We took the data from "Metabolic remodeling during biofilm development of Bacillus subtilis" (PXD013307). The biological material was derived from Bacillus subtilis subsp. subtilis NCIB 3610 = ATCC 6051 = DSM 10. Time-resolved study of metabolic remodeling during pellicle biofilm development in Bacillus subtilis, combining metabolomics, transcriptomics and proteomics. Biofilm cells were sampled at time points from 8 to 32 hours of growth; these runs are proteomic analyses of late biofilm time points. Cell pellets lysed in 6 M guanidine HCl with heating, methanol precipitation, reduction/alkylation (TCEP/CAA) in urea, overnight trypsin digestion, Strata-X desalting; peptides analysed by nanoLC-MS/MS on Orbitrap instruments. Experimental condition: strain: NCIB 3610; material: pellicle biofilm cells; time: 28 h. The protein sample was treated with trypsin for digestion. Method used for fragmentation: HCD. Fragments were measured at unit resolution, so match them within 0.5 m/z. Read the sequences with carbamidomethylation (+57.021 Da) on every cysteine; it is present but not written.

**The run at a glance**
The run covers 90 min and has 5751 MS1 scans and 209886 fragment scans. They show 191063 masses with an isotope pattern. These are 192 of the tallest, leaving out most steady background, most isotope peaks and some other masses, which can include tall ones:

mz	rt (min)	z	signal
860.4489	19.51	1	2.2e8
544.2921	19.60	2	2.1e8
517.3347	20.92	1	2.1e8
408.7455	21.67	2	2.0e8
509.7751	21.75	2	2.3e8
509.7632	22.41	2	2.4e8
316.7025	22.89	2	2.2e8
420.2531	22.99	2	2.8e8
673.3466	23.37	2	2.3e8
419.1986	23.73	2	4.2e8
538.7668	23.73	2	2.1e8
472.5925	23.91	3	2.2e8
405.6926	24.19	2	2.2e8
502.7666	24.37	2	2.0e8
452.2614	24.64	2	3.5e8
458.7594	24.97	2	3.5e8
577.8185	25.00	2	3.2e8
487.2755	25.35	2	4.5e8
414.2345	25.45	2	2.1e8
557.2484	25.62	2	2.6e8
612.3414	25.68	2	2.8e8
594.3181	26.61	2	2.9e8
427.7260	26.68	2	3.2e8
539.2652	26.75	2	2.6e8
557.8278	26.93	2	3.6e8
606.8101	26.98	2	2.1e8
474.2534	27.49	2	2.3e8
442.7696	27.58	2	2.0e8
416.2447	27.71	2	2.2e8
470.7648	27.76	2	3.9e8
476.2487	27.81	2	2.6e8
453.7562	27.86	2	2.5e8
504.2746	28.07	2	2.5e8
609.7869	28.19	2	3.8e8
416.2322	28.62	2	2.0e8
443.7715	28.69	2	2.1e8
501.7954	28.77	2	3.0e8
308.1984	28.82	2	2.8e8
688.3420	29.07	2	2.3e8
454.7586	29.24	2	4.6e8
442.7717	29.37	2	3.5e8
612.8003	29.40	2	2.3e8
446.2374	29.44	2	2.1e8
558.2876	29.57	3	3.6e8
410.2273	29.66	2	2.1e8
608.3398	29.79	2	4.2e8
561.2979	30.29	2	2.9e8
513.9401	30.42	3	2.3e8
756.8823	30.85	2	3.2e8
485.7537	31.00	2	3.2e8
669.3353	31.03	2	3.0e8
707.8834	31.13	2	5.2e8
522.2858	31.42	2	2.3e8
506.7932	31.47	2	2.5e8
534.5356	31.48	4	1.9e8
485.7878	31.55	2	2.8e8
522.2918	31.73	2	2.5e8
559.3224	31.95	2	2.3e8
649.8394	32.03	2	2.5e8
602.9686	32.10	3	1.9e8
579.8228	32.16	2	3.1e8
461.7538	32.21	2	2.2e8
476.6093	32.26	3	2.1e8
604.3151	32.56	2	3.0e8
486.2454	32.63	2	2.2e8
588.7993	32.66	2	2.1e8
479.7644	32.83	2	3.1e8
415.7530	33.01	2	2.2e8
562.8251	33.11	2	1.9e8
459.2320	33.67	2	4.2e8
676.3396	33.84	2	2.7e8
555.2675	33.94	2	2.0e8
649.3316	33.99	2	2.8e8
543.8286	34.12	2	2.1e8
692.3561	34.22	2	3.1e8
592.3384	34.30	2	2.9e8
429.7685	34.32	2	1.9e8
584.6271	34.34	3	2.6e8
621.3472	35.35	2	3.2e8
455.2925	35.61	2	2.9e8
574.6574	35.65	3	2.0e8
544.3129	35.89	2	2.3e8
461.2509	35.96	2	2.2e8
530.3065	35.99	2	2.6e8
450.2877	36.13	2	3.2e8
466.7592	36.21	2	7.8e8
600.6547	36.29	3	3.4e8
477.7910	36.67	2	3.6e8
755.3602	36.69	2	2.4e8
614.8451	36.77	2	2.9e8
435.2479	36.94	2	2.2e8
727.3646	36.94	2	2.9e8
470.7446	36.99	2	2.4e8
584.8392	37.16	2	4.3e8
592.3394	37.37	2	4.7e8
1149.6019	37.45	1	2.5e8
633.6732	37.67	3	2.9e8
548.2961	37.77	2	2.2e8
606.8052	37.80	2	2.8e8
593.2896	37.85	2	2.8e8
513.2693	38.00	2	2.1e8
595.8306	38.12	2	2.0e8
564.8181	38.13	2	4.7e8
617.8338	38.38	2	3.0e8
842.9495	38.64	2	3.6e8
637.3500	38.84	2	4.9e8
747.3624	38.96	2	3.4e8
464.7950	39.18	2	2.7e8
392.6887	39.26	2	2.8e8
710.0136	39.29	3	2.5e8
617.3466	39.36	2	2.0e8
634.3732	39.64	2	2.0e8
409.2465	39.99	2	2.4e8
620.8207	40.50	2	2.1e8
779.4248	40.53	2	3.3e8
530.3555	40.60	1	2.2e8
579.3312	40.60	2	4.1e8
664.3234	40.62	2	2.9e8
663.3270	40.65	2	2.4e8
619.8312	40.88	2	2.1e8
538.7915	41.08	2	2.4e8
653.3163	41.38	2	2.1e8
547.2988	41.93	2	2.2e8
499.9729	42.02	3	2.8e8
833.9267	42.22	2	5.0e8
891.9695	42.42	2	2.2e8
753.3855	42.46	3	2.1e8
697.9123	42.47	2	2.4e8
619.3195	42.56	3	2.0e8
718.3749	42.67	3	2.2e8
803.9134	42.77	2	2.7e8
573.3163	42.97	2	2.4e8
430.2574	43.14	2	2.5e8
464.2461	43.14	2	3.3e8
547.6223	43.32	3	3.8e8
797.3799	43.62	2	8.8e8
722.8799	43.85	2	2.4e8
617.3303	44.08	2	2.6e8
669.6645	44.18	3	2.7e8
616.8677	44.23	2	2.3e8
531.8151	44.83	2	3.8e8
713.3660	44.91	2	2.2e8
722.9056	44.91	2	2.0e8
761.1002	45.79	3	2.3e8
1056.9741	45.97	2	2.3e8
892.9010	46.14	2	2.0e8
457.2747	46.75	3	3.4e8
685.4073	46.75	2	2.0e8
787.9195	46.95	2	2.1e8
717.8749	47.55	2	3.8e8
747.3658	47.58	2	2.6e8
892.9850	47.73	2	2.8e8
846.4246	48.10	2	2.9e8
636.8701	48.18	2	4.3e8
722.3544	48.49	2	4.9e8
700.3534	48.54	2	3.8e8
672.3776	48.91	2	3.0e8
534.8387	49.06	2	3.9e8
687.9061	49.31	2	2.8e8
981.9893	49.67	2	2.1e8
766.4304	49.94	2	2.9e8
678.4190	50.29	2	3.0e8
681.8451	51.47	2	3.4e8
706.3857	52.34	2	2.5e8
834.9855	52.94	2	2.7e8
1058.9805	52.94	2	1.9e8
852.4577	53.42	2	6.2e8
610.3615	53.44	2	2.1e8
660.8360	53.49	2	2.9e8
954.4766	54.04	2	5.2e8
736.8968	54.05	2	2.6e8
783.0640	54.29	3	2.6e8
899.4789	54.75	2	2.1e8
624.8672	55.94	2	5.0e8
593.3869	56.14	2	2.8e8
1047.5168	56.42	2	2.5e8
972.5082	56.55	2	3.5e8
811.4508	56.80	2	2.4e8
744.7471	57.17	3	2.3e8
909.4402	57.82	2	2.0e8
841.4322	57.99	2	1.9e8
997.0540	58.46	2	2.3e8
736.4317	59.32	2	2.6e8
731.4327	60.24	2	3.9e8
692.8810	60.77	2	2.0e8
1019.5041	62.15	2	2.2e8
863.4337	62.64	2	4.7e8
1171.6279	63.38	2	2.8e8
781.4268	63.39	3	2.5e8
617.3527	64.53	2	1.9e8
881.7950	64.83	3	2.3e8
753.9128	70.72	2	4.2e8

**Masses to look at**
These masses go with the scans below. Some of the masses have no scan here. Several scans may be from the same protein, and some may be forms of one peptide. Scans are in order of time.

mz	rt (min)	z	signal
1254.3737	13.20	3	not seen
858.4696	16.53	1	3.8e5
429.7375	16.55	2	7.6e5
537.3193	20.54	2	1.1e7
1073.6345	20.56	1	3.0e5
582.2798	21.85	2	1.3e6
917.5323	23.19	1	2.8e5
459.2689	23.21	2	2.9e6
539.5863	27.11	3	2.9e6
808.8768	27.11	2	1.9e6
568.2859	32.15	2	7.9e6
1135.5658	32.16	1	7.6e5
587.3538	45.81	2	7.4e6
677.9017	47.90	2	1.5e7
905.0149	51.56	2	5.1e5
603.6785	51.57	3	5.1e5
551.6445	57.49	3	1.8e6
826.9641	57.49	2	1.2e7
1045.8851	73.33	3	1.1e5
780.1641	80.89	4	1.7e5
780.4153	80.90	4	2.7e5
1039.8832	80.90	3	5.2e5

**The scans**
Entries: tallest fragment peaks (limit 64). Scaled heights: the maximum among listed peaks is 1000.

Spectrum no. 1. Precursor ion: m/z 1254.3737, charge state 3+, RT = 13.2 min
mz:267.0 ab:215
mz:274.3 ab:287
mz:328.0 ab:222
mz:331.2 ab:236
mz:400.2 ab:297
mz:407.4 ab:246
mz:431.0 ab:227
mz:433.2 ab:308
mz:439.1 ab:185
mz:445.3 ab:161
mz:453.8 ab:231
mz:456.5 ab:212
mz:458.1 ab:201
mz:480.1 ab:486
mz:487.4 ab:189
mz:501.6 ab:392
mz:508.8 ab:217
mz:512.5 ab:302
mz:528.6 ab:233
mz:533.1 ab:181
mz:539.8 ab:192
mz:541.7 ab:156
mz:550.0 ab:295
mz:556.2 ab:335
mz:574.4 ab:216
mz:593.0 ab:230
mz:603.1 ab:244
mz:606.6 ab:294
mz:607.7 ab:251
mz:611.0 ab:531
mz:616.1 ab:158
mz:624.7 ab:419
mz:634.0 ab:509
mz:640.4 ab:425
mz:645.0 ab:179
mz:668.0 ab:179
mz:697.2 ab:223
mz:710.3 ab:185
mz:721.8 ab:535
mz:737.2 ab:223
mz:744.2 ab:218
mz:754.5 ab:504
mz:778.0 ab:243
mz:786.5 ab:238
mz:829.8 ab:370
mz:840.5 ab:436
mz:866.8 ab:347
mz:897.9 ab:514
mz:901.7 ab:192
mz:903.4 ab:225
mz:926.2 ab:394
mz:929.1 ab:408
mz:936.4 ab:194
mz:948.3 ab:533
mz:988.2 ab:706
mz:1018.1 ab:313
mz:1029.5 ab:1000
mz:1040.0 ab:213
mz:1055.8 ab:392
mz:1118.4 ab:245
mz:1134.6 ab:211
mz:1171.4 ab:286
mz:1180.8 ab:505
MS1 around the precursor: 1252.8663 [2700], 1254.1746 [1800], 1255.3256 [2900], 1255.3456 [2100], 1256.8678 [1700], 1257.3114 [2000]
Top candidate: no reliable match

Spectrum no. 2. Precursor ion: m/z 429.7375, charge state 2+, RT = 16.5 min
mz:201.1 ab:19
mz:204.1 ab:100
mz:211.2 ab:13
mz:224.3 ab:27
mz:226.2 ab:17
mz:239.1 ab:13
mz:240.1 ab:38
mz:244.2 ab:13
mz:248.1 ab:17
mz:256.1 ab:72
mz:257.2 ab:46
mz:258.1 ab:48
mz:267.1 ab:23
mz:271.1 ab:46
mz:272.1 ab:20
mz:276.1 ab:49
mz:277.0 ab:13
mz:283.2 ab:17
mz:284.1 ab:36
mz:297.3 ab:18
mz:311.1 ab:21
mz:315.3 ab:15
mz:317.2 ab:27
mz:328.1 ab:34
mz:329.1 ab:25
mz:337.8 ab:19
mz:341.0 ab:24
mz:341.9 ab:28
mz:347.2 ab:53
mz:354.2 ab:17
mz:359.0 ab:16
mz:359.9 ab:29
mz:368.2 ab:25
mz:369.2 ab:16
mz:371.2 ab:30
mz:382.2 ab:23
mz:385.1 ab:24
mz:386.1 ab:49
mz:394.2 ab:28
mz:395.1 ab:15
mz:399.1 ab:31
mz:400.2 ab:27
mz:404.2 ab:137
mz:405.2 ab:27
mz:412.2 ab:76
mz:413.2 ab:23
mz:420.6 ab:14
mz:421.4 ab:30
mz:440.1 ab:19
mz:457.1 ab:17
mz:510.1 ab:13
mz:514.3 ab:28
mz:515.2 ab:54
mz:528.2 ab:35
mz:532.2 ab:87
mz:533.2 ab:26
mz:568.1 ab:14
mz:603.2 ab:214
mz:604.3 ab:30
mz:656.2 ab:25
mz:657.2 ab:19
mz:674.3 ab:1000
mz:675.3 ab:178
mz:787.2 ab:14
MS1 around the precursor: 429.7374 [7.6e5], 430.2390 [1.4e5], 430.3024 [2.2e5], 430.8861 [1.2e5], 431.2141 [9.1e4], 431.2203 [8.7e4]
Top candidate: AIAAQGAEK [near certain, 99%]
Source protein: Probable acyl-CoA dehydrogenase (fadE, O32176)
Fragment matches:
276.1  y2+
347.2  y3+
404.2  y4+
532.2  y5+
603.2  y6+
674.3  y7+
394.2  y8++
256.1  b3+
386.1  y4-H2O+
514.3  y5-H2O+
515.2  y5-NH3+
656.2  y7-H2O+
405.2  y4+ iso1
533.2  y5+ iso1
604.3  y6+ iso1
675.3  y7+ iso1

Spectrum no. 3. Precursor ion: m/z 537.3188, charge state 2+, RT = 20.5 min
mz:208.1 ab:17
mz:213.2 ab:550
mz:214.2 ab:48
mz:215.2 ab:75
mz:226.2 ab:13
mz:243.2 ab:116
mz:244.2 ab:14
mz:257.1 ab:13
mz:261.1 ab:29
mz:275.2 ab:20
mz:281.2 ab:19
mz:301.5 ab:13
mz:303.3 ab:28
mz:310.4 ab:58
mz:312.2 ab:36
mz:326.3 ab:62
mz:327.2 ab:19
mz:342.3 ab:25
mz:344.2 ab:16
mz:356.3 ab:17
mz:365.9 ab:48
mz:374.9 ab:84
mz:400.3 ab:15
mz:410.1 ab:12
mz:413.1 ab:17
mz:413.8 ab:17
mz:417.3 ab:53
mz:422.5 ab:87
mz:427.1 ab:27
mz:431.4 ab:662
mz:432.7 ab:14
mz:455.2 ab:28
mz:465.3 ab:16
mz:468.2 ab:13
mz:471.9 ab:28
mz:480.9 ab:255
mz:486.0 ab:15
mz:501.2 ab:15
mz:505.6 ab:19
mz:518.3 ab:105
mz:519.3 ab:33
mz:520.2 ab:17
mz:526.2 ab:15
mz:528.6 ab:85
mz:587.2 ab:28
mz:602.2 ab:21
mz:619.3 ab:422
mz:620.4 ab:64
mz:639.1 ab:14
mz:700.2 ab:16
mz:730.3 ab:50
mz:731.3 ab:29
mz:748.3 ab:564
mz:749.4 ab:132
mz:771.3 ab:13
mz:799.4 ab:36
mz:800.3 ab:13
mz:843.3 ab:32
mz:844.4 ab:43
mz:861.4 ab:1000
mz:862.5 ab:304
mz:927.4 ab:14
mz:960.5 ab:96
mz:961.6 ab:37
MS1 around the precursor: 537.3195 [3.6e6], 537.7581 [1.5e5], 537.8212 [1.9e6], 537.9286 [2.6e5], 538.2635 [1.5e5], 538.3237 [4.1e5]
Top candidate: IVIETTNKR [near certain, 99%]
Source protein: Sublancin immunity protein SunI (sunI, O31989)
Fragment matches:
303.3  y2+
417.3  y3+
518.3  y4+
619.3  y5+
310.4  y5++
748.3  y6+
374.9  y6++
861.4  y7+
431.4  y7++
960.5  y8+
480.9  y8++
213.2  b2+
326.3  b3+
455.2  b4+
730.3  y6-H2O+
843.3  y7-H2O+
844.4  y7-NH3+
422.5  y7-H2O++
528.6  prec-H2O++
519.3  y4+ iso1
620.4  y5+ iso1
749.4  y6+ iso1
862.5  y7+ iso1
961.6  y8+ iso1

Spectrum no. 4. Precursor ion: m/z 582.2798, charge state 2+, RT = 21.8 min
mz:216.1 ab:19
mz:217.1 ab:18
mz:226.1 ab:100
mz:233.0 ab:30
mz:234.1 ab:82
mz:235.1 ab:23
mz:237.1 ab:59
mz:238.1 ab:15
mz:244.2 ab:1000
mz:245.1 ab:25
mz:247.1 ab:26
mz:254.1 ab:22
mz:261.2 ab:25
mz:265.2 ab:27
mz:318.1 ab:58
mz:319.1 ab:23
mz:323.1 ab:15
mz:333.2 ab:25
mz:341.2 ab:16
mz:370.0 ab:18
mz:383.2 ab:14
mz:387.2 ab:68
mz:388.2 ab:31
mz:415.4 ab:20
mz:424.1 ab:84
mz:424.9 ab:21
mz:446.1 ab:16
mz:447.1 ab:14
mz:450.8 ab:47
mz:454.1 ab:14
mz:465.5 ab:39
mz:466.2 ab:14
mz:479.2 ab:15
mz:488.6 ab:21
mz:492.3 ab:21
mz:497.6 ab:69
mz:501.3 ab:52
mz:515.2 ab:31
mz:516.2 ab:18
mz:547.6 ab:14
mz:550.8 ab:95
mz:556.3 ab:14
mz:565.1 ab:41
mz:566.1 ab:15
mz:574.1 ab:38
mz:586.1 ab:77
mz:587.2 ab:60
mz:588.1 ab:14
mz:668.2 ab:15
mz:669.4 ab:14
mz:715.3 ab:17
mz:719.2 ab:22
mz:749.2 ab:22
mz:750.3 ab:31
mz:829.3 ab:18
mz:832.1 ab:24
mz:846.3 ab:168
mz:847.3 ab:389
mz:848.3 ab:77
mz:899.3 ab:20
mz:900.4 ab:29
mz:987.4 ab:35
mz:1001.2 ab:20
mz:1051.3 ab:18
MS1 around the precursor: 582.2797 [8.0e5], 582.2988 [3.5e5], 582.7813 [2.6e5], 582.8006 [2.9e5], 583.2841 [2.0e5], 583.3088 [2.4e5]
Top candidate: IGM(+15.99)PYAQPDR [very likely, 90%]
Source protein: Sublancin immunity protein SunI (sunI, O31989)
Fragment matches:
515.2  y4+
846.3  y7+
424.1  y7++
318.1  b3+

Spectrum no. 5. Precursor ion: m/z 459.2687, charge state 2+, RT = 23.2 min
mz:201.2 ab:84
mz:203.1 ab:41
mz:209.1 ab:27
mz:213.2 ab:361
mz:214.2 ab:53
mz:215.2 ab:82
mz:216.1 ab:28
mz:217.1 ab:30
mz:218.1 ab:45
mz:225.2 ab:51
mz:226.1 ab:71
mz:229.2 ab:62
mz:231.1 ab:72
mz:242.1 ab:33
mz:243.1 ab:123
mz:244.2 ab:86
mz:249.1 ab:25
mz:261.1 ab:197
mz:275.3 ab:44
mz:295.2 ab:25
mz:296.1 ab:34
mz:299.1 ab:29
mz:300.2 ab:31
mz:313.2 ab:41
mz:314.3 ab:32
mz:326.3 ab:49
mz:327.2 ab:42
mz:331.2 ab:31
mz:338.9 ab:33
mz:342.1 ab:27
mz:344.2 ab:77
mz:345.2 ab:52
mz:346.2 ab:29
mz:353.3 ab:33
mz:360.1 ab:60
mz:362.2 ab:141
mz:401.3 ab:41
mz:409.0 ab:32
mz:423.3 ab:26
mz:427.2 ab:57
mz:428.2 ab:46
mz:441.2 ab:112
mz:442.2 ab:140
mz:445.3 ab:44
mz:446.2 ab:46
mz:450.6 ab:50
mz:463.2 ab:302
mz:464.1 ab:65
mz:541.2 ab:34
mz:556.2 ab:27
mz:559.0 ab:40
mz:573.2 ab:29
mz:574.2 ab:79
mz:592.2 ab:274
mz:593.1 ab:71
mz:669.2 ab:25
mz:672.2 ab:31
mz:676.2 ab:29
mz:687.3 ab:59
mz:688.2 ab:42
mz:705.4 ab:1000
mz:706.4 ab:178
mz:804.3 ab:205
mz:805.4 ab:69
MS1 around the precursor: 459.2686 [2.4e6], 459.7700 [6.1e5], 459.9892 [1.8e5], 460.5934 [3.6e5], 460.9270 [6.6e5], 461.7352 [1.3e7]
Against scan 3, this peptide measures about 156.10 Da lighter. The peaks in common include that scan's b2+ and b3+. Shifted by that mass: scan 3's y3+ to 261.1 (y2+ here), y4+ to 362.2 (y3+ here), y5+ to 463.2 (y4+ here), y6+ to 592.2 (y5+ here), y7+ to 705.4 (y6+ here).
Top candidate: IVIETTNK [near certain, 99%]
Source protein: Sublancin immunity protein SunI (sunI, O31989)
Fragment matches:
261.1  y2+
362.2  y3+
463.2  y4+
592.2  y5+
705.4  y6+
804.3  y7+
213.2  b2+
326.3  b3+
556.2  b5+
243.1  y2-H2O+
445.3  y4-H2O+
446.2  y4-NH3+
574.2  y5-H2O+
464.1  y4+ iso1
593.1  y5+ iso1
706.4  y6+ iso1
805.4  y7+ iso1

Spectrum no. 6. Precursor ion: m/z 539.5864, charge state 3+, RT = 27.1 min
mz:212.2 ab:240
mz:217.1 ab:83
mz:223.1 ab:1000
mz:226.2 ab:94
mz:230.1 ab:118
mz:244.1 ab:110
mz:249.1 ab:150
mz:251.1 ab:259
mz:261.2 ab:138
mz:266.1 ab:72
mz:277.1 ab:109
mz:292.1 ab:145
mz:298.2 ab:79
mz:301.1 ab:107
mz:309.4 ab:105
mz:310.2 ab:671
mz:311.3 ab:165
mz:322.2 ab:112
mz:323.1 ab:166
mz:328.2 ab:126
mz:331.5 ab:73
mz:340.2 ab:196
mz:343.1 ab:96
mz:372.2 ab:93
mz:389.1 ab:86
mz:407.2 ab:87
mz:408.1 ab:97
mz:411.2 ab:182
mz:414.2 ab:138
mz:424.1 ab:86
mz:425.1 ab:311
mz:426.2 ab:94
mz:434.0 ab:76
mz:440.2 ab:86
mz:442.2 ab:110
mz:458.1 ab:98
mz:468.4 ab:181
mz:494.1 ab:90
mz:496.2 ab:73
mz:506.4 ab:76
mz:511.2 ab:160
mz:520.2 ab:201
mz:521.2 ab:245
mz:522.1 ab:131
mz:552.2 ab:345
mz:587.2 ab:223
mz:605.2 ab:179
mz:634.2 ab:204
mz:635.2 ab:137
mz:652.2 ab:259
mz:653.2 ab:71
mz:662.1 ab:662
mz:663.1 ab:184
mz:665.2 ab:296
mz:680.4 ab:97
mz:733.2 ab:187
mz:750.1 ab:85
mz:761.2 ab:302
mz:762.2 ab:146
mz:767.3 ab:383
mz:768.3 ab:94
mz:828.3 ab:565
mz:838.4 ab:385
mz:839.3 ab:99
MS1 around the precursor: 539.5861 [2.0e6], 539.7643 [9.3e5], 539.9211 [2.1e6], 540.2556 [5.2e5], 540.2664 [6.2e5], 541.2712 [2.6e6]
Top candidate: ESDKYGVADNIDYK [near certain, 99%]
Source protein: Sublancin immunity protein SunI (sunI, O31989)
Fragment matches:
310.2  y2+
425.1  y3+
652.2  y5+
767.3  y6+
838.4  y7+
217.1  b2+
292.1  y2-H2O+
407.2  y3-H2O+
442.2  b4-H2O+
605.2  b5-H2O+
662.1  b6-H2O+
426.2  y3+ iso1
653.2  y5+ iso1
663.1  b6-H2O+ iso1
768.3  y6+ iso1
839.3  y7+ iso1

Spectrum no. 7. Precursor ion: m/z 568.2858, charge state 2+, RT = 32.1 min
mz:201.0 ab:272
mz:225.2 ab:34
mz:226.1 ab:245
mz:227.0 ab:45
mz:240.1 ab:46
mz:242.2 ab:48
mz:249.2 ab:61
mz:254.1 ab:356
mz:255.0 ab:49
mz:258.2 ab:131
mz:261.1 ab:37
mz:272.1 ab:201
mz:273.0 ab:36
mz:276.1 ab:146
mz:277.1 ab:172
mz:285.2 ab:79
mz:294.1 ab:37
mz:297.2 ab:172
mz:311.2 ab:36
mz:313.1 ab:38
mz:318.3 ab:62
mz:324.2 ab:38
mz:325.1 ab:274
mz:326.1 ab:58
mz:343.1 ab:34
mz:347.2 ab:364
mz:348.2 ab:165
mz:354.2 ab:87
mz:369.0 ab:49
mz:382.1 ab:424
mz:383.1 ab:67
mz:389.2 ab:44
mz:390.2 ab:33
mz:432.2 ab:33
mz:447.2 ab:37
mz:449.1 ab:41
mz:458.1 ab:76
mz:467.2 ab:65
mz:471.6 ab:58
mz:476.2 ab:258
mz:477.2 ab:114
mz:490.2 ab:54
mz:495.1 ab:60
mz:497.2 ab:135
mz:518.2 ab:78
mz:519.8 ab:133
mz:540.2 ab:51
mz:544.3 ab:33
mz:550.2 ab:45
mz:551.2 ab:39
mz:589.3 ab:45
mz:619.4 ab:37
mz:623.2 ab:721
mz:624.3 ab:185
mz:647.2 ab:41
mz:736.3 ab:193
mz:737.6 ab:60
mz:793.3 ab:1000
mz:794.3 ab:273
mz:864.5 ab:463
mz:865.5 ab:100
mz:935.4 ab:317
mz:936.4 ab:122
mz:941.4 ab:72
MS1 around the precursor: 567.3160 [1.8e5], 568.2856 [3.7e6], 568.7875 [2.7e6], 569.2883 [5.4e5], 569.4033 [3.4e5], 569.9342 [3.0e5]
Top candidate: EAAAGIFEAEK [near certain, 99%]
Source protein: Probable acyl-CoA dehydrogenase (fadE, O32176)
Fragment matches:
276.1  y2+
347.2  y3+
476.2  y4+
623.2  y5+
736.3  y6+
793.3  y7+
864.5  y8+
935.4  y9+
201.0  b2+
272.1  b3+
343.1  b4+
258.2  y2-H2O+
458.1  y4-H2O+
254.1  b3-H2O+
325.1  b4-H2O+
382.1  b5-H2O+
383.1  b5-H2O+ iso1
624.3  y5+ iso1
794.3  y7+ iso1
865.5  y8+ iso1
936.4  y9+ iso1

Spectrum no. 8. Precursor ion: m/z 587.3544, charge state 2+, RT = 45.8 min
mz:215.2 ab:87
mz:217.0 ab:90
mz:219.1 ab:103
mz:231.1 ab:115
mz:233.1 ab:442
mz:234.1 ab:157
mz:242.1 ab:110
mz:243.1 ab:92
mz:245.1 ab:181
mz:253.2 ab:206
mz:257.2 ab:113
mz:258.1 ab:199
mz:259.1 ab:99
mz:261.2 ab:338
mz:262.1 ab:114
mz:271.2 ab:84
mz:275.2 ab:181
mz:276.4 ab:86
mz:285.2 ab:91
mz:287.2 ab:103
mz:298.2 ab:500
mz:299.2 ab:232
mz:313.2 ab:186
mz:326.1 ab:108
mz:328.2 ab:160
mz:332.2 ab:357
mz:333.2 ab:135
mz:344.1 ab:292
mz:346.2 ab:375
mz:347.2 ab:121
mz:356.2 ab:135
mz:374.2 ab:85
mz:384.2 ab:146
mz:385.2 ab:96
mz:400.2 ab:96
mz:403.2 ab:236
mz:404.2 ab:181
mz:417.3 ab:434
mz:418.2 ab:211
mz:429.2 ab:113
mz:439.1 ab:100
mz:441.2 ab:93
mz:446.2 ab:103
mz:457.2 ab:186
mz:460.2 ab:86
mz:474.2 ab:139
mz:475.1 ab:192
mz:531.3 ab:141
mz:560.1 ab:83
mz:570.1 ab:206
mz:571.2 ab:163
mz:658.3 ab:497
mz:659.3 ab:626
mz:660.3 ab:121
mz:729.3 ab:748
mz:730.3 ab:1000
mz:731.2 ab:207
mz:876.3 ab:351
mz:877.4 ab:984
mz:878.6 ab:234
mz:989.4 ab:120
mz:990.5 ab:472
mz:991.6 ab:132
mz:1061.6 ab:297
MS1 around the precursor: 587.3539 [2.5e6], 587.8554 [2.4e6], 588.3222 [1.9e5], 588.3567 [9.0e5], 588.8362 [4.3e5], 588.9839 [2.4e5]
Top candidate: IALFAAGLAAQK [near certain, 99%]
Source protein: Probable acyl-CoA dehydrogenase (fadE, O32176)
Fragment matches:
275.2  y2+
346.2  y3+
417.3  y4+
658.3  y7+
729.3  y8+
876.3  y9+
989.4  y10+
298.2  b3+
257.2  y2-H2O+
258.1  y2-NH3+
328.2  y3-H2O+
400.2  y4-NH3+

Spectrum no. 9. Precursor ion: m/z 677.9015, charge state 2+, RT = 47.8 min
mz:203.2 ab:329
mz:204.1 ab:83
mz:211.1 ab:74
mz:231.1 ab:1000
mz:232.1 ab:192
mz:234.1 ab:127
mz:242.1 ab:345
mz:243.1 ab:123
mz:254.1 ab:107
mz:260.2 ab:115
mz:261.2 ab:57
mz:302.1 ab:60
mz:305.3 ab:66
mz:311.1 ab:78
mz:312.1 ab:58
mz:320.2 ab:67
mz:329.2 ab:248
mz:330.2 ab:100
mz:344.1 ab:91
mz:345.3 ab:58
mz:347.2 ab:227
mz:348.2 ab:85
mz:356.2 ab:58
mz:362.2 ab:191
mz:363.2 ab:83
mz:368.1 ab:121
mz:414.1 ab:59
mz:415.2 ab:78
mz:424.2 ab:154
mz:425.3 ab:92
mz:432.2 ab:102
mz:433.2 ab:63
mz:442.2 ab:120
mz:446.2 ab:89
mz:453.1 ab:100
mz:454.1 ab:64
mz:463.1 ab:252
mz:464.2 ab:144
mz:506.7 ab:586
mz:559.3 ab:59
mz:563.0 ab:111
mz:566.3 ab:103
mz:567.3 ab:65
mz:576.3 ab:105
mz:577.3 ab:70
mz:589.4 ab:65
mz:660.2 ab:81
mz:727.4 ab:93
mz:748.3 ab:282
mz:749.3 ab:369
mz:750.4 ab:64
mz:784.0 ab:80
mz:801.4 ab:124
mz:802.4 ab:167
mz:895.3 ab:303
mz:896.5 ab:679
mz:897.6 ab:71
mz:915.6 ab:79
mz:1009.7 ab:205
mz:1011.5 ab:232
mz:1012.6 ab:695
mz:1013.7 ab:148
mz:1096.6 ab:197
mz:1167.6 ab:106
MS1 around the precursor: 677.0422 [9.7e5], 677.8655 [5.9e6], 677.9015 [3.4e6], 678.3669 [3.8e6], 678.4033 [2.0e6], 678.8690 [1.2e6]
Top candidate: TEIPINQIVSIK [near certain, 99%]
Source protein: Sublancin immunity protein SunI (sunI, O31989)
Fragment matches:
260.2  y2+
347.2  y3+
446.2  y4+
559.3  y5+
801.4  y7+
1011.5  y9+
506.7  y9++
563.0  y10++
231.1  b2+
344.1  b3+
242.1  y2-H2O+
329.2  y3-H2O+
203.2  a2+

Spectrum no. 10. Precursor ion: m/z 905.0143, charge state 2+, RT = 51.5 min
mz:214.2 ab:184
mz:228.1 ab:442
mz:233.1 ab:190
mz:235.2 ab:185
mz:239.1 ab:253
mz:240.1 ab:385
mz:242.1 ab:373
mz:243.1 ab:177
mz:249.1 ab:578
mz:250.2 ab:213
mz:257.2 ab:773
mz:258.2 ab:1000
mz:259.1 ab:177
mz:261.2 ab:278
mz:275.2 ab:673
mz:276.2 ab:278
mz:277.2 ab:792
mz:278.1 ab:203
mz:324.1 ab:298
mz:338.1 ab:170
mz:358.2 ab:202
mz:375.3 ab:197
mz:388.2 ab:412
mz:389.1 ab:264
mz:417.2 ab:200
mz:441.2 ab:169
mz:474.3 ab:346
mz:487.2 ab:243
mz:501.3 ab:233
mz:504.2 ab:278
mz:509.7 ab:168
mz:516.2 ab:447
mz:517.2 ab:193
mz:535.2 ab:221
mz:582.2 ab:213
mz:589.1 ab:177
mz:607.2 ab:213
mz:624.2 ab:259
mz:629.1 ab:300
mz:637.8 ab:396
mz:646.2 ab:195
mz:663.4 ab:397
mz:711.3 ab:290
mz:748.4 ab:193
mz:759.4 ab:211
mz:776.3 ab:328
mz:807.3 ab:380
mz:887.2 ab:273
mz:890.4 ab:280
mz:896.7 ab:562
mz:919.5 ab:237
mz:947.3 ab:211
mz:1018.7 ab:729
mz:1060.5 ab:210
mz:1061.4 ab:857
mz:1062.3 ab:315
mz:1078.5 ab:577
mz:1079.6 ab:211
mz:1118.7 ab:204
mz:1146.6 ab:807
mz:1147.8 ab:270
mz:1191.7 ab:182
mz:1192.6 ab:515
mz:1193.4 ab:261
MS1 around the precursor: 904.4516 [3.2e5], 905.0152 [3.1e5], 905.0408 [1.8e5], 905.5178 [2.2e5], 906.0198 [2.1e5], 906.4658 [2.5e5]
Top candidate: RFLVFLNGAQQFIQK [near certain, 99%]
Source protein: Sublancin immunity protein SunI (sunI, O31989)
Fragment matches:
275.2  y2+
388.2  y3+
535.2  y4+
919.5  y8+
1146.6  y10+
417.2  b3+
516.2  b4+
776.3  b6+
890.4  b7+
474.3  b8++
257.2  y2-H2O+
759.4  b6-NH3+
663.4  y5+ or b5+
517.2  b4+ iso1
1147.8  y10+ iso1

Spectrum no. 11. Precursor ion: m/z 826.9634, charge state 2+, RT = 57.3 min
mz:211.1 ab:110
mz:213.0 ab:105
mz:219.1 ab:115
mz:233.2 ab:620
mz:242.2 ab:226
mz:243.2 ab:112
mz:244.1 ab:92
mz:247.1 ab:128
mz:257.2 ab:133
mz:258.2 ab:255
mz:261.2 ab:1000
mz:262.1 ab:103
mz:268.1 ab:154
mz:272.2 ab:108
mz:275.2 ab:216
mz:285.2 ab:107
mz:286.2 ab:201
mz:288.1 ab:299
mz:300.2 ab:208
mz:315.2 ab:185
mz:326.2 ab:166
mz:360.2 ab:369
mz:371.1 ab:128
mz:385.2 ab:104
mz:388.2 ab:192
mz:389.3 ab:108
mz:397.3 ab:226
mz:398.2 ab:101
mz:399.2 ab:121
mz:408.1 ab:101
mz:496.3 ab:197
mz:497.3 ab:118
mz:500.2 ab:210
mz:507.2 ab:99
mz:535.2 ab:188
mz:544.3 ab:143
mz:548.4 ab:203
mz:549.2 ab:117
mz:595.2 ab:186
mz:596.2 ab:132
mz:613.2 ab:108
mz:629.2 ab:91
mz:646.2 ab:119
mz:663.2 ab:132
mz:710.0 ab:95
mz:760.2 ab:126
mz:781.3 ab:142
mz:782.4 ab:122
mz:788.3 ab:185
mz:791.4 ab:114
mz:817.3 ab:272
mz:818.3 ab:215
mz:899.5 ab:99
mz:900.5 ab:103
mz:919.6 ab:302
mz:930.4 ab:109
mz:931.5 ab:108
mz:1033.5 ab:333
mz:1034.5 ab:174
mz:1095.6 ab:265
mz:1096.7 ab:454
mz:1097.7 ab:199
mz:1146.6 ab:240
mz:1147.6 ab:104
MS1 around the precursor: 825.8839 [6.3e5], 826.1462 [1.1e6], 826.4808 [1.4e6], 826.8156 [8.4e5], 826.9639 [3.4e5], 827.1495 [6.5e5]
Against scan 10, the neutral mass is about 156.10 Da lighter. Recurring here: scan 10's y2+, y3+, y4+, y8+ and y10+. Shifted by that mass: that scan's b3+ to 261.2 (b2+ here), b4+ to 360.2 (b3+ here).
Top candidate: FLVFLNGAQQFIQK [near certain, 99%]
Source protein: Sublancin immunity protein SunI (sunI, O31989)
Fragment matches:
275.2  y2+
388.2  y3+
535.2  y4+
663.2  y5+
919.6  y8+
1033.5  y9+
1146.6  y10+
261.2  b2+
360.2  b3+
507.2  b4+
257.2  y2-H2O+
233.2  a2+
791.4  y6+ or b7+
1034.5  y9+ iso1
1147.6  y10+ iso1

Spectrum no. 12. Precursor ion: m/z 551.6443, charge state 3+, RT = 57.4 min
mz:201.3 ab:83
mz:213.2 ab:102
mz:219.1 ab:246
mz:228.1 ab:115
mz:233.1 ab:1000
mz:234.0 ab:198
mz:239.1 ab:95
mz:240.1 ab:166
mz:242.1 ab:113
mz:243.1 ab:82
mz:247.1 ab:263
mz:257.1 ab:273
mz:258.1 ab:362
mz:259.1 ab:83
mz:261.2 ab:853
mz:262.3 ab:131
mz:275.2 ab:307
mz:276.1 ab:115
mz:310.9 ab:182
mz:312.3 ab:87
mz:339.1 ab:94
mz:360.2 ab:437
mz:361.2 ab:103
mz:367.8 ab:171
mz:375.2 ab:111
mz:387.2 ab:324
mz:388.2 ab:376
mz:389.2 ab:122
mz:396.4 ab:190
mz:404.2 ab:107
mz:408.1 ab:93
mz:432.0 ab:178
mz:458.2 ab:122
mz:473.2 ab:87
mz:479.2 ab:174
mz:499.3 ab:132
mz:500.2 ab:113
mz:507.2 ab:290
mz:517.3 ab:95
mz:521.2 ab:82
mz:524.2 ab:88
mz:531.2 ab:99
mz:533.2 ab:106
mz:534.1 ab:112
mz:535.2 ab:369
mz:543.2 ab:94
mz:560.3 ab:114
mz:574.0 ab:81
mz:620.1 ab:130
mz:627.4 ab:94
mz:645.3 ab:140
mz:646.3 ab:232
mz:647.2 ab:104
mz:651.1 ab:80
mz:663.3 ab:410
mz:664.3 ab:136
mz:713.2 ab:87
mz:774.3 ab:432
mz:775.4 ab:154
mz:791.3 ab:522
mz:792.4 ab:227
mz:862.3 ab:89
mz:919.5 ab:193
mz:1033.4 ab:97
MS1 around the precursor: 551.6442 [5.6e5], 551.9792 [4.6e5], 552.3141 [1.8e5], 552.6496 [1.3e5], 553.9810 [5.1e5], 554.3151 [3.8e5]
The same neutral mass as scan 11, in a different charge state and at about the same time. The peaks in common include scan 11's b3+, b4+, y2+, y3+, y4+, y5+, y8+ and y9+.
Top candidate: FLVFLNGAQQFIQK [near certain, 99%]
Source protein: Sublancin immunity protein SunI (sunI, O31989)
Fragment matches:
275.2  y2+
388.2  y3+
535.2  y4+
663.3  y5+
919.5  y8+
1033.4  y9+
574.0  y10++
261.2  b2+
360.2  b3+
507.2  b4+
620.1  b5+
257.1  y2-H2O+
645.3  y5-H2O+
646.3  y5-NH3+
387.2  b7-H2O++
233.1  a2+
396.4  b7++ or y6++
432.0  y7++ or b8++
517.3  y9++ or y4-H2O+
791.3  y6+ or b7+
862.3  y7+ or b8+
361.2  b3+ iso1
389.2  y3+ iso1
664.3  y5+ iso1

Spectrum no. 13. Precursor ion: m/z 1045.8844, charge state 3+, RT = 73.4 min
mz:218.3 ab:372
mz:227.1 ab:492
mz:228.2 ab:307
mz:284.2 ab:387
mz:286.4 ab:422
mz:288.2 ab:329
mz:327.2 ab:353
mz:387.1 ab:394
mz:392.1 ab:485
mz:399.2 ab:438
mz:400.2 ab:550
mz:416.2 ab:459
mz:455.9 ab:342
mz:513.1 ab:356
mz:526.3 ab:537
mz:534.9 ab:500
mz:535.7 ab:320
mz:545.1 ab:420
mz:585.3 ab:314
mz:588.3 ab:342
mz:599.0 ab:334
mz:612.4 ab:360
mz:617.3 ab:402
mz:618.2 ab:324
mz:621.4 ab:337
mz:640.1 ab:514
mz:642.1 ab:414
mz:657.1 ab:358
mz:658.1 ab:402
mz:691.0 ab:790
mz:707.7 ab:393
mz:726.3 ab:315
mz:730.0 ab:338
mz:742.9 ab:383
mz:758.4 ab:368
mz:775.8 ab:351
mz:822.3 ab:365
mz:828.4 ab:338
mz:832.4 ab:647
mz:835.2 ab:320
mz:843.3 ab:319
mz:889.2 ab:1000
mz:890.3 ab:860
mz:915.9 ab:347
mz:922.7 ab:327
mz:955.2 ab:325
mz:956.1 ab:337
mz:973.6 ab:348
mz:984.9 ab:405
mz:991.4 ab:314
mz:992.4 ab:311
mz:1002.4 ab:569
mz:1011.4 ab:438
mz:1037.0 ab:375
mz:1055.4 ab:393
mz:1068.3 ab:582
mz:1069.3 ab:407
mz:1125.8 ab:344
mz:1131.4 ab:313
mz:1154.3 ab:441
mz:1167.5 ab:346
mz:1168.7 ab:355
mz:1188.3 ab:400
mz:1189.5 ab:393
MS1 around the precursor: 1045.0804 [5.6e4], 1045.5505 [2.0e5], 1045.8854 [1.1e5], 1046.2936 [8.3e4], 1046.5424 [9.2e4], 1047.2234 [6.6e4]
Top candidate: AIDREQEILVNVADIVSNVYAM(+15.99)ESAVLR via the M+2 peak [very likely, 85%]
Source protein: Probable acyl-CoA dehydrogenase (fadE, O32176)
Fragment matches:
288.2  y2+
387.1  y3+
545.1  y5+
1055.4  y9+
1154.3  y10+
455.9  b4+
1068.3  b9+
1167.5  b10+
726.3  b13++
1069.3  b9+ iso1

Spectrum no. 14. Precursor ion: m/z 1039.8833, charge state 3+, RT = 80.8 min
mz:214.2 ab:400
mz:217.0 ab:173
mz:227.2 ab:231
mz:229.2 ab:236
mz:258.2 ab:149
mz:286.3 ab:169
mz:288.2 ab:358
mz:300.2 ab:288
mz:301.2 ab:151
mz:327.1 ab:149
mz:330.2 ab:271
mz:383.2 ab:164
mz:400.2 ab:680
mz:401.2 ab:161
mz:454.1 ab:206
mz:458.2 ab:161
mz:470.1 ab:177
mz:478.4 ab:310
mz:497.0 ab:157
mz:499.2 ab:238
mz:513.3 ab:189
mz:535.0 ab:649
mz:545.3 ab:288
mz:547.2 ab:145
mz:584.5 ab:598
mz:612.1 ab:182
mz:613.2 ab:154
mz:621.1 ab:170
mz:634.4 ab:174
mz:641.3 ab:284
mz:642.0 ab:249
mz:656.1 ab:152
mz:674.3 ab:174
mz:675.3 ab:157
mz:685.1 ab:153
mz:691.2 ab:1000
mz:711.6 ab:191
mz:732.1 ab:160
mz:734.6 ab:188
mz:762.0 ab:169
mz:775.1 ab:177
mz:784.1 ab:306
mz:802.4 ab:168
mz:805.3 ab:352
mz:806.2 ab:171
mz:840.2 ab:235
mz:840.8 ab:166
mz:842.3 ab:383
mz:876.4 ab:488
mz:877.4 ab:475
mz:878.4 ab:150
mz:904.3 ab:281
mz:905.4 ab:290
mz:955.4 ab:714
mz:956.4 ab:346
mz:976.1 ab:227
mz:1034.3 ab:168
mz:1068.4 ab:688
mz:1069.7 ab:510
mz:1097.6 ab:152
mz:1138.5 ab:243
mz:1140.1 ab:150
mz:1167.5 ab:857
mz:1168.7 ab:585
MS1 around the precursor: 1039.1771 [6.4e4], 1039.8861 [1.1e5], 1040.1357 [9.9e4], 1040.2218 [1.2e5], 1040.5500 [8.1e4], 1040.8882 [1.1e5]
Top candidate: AIDREQEILVNVADIVSNVYAMESAVLR [near certain, 99%]
Source protein: Probable acyl-CoA dehydrogenase (fadE, O32176)
Fragment matches:
288.2  y2+
458.2  y4+
545.3  y5+
674.3  y6+
805.3  y7+
876.4  y8+
1138.5  y10+
976.1  y18++
842.3  b7+
955.4  b8+
478.4  b8++
1068.4  b9+
535.0  b9++
1167.5  b10+
584.5  b10++
641.3  b11++
784.1  b14++
840.8  b15++
806.2  y7+ iso1
956.4  b8+ iso1

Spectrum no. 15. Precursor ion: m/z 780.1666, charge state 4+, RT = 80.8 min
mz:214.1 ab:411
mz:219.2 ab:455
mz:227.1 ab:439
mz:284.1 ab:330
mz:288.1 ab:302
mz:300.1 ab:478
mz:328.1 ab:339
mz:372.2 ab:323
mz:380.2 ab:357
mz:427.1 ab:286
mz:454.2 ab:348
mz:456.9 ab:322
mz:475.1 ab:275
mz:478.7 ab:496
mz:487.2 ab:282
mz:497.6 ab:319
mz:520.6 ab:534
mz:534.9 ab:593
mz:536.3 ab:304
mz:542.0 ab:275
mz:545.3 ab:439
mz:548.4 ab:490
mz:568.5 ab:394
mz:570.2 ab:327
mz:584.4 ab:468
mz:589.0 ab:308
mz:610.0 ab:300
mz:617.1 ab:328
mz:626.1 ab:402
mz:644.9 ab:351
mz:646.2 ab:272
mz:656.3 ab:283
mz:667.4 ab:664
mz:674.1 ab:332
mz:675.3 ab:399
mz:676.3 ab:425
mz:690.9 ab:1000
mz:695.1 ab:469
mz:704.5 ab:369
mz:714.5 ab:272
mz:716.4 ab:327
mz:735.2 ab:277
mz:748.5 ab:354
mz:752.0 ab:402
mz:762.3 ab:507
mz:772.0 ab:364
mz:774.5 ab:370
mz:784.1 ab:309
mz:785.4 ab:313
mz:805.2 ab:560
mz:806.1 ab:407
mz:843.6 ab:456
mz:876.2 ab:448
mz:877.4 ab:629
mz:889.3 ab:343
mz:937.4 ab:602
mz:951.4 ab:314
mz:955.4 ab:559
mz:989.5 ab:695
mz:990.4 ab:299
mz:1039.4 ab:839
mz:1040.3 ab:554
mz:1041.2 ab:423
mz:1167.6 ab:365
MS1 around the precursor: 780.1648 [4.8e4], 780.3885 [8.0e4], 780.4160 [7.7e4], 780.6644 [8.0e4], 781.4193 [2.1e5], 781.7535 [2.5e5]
Same neutral mass as scan 14, at another charge and at about the same time. Shared peaks include scan 14's b8+, b9++, b10+, b10++, b14++, y2+, y5+ and y7+.
Top candidate: AIDREQEILVNVADIVSNVYAMESAVLR [very likely, 90%]
Source protein: Probable acyl-CoA dehydrogenase (fadE, O32176)
Fragment matches:
288.1  y2+
545.3  y5+
805.2  y7+
1039.4  y9+
300.1  b3+
955.4  b8+
534.9  b9++
1167.6  b10+
584.4  b10++
690.9  b12++
784.1  b14++
656.3  y6-H2O+
937.4  b8-H2O+
1040.3  y9+ iso1

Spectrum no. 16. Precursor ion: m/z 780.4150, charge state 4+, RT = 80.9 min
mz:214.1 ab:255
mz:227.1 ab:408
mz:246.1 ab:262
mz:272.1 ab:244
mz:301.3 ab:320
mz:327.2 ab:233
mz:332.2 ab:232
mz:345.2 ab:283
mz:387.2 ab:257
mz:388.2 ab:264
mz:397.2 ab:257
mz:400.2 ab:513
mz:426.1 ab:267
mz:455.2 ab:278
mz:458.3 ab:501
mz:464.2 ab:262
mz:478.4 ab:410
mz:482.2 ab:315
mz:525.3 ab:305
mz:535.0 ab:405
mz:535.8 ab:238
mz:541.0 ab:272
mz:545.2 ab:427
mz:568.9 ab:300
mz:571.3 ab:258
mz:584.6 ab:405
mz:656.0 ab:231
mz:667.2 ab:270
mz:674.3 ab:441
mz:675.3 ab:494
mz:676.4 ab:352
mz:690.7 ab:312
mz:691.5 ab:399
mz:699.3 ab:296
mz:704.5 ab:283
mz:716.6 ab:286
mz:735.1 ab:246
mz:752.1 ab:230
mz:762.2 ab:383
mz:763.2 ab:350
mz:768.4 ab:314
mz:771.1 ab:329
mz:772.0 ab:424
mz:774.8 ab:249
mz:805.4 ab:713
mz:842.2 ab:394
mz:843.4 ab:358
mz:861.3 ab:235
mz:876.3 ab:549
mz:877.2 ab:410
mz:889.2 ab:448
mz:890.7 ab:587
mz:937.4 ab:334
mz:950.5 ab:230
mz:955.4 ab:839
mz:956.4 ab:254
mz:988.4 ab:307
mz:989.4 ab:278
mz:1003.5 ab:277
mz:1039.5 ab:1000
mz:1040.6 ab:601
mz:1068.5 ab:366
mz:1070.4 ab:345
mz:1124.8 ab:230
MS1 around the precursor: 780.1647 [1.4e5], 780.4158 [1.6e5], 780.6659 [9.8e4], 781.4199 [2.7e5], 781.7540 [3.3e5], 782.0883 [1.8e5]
Top candidate: AIDREQEILVNVADIVSNVYAMESAVLR via the M+1 peak [likely, 75%]; AIDREQEILVN(+0.98)VADIVSNVYAMESAVLR [long shot, 10%]
The extra dalton could be deamidation or an isotope peak.
Source protein: Probable acyl-CoA dehydrogenase (fadE, O32176)
Fragment matches (best match):
387.2  y3+
458.3  y4+
545.2  y5+
674.3  y6+
805.4  y7+
876.3  y8+
1039.5  y9+
955.4  b8+
478.4  b8++
1068.5  b9+
937.4  b8-H2O+
774.8  b14-H2O++
272.1  a3+
956.4  b8+ iso1
1040.6  y9+ iso1

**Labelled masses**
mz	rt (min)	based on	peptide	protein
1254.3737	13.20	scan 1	unknown	-
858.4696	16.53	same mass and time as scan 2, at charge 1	AIAAQGAEK	fadE
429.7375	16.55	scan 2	AIAAQGAEK	fadE
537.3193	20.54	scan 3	IVIETTNKR	sunI
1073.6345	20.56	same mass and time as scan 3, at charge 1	IVIETTNKR	sunI
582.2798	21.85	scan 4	IGM(+15.99)PYAQPDR	sunI
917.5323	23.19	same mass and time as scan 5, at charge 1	IVIETTNK	sunI
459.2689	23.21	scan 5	IVIETTNK	sunI
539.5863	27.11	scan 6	ESDKYGVADNIDYK	sunI
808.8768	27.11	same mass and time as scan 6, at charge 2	ESDKYGVADNIDYK	sunI
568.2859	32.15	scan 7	EAAAGIFEAEK	fadE
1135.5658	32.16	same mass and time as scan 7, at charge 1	EAAAGIFEAEK	fadE
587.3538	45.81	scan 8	IALFAAGLAAQK	fadE
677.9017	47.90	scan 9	TEIPINQIVSIK	sunI
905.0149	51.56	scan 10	RFLVFLNGAQQFIQK	sunI
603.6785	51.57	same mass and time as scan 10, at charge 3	RFLVFLNGAQQFIQK	sunI
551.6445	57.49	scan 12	FLVFLNGAQQFIQK	sunI
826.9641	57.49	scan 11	FLVFLNGAQQFIQK	sunI
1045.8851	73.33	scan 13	AIDREQEILVNVADIVSNVYAM(+15.99)ESAVLR via the M+2 peak	fadE
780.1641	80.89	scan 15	AIDREQEILVNVADIVSNVYAMESAVLR	fadE
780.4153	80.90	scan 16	AIDREQEILVNVADIVSNVYAMESAVLR via the M+1 peak (uncertain)	fadE
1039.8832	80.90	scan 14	AIDREQEILVNVADIVSNVYAMESAVLR	fadE

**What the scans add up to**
- Scans 2, 7, 8, 13, 14, 15 and 16: 4 peptides of Probable acyl-CoA dehydrogenase (fadE, O32176). These scans cover residues 467-478, 482-509, 513-521 and 581-591 of its 594 residues.
- Scans 3, 4, 5, 6, 9, 10, 11 and 12: 7 peptides of Sublancin immunity protein SunI (sunI, O31989). These scans cover residues 41-99 of its 105 residues.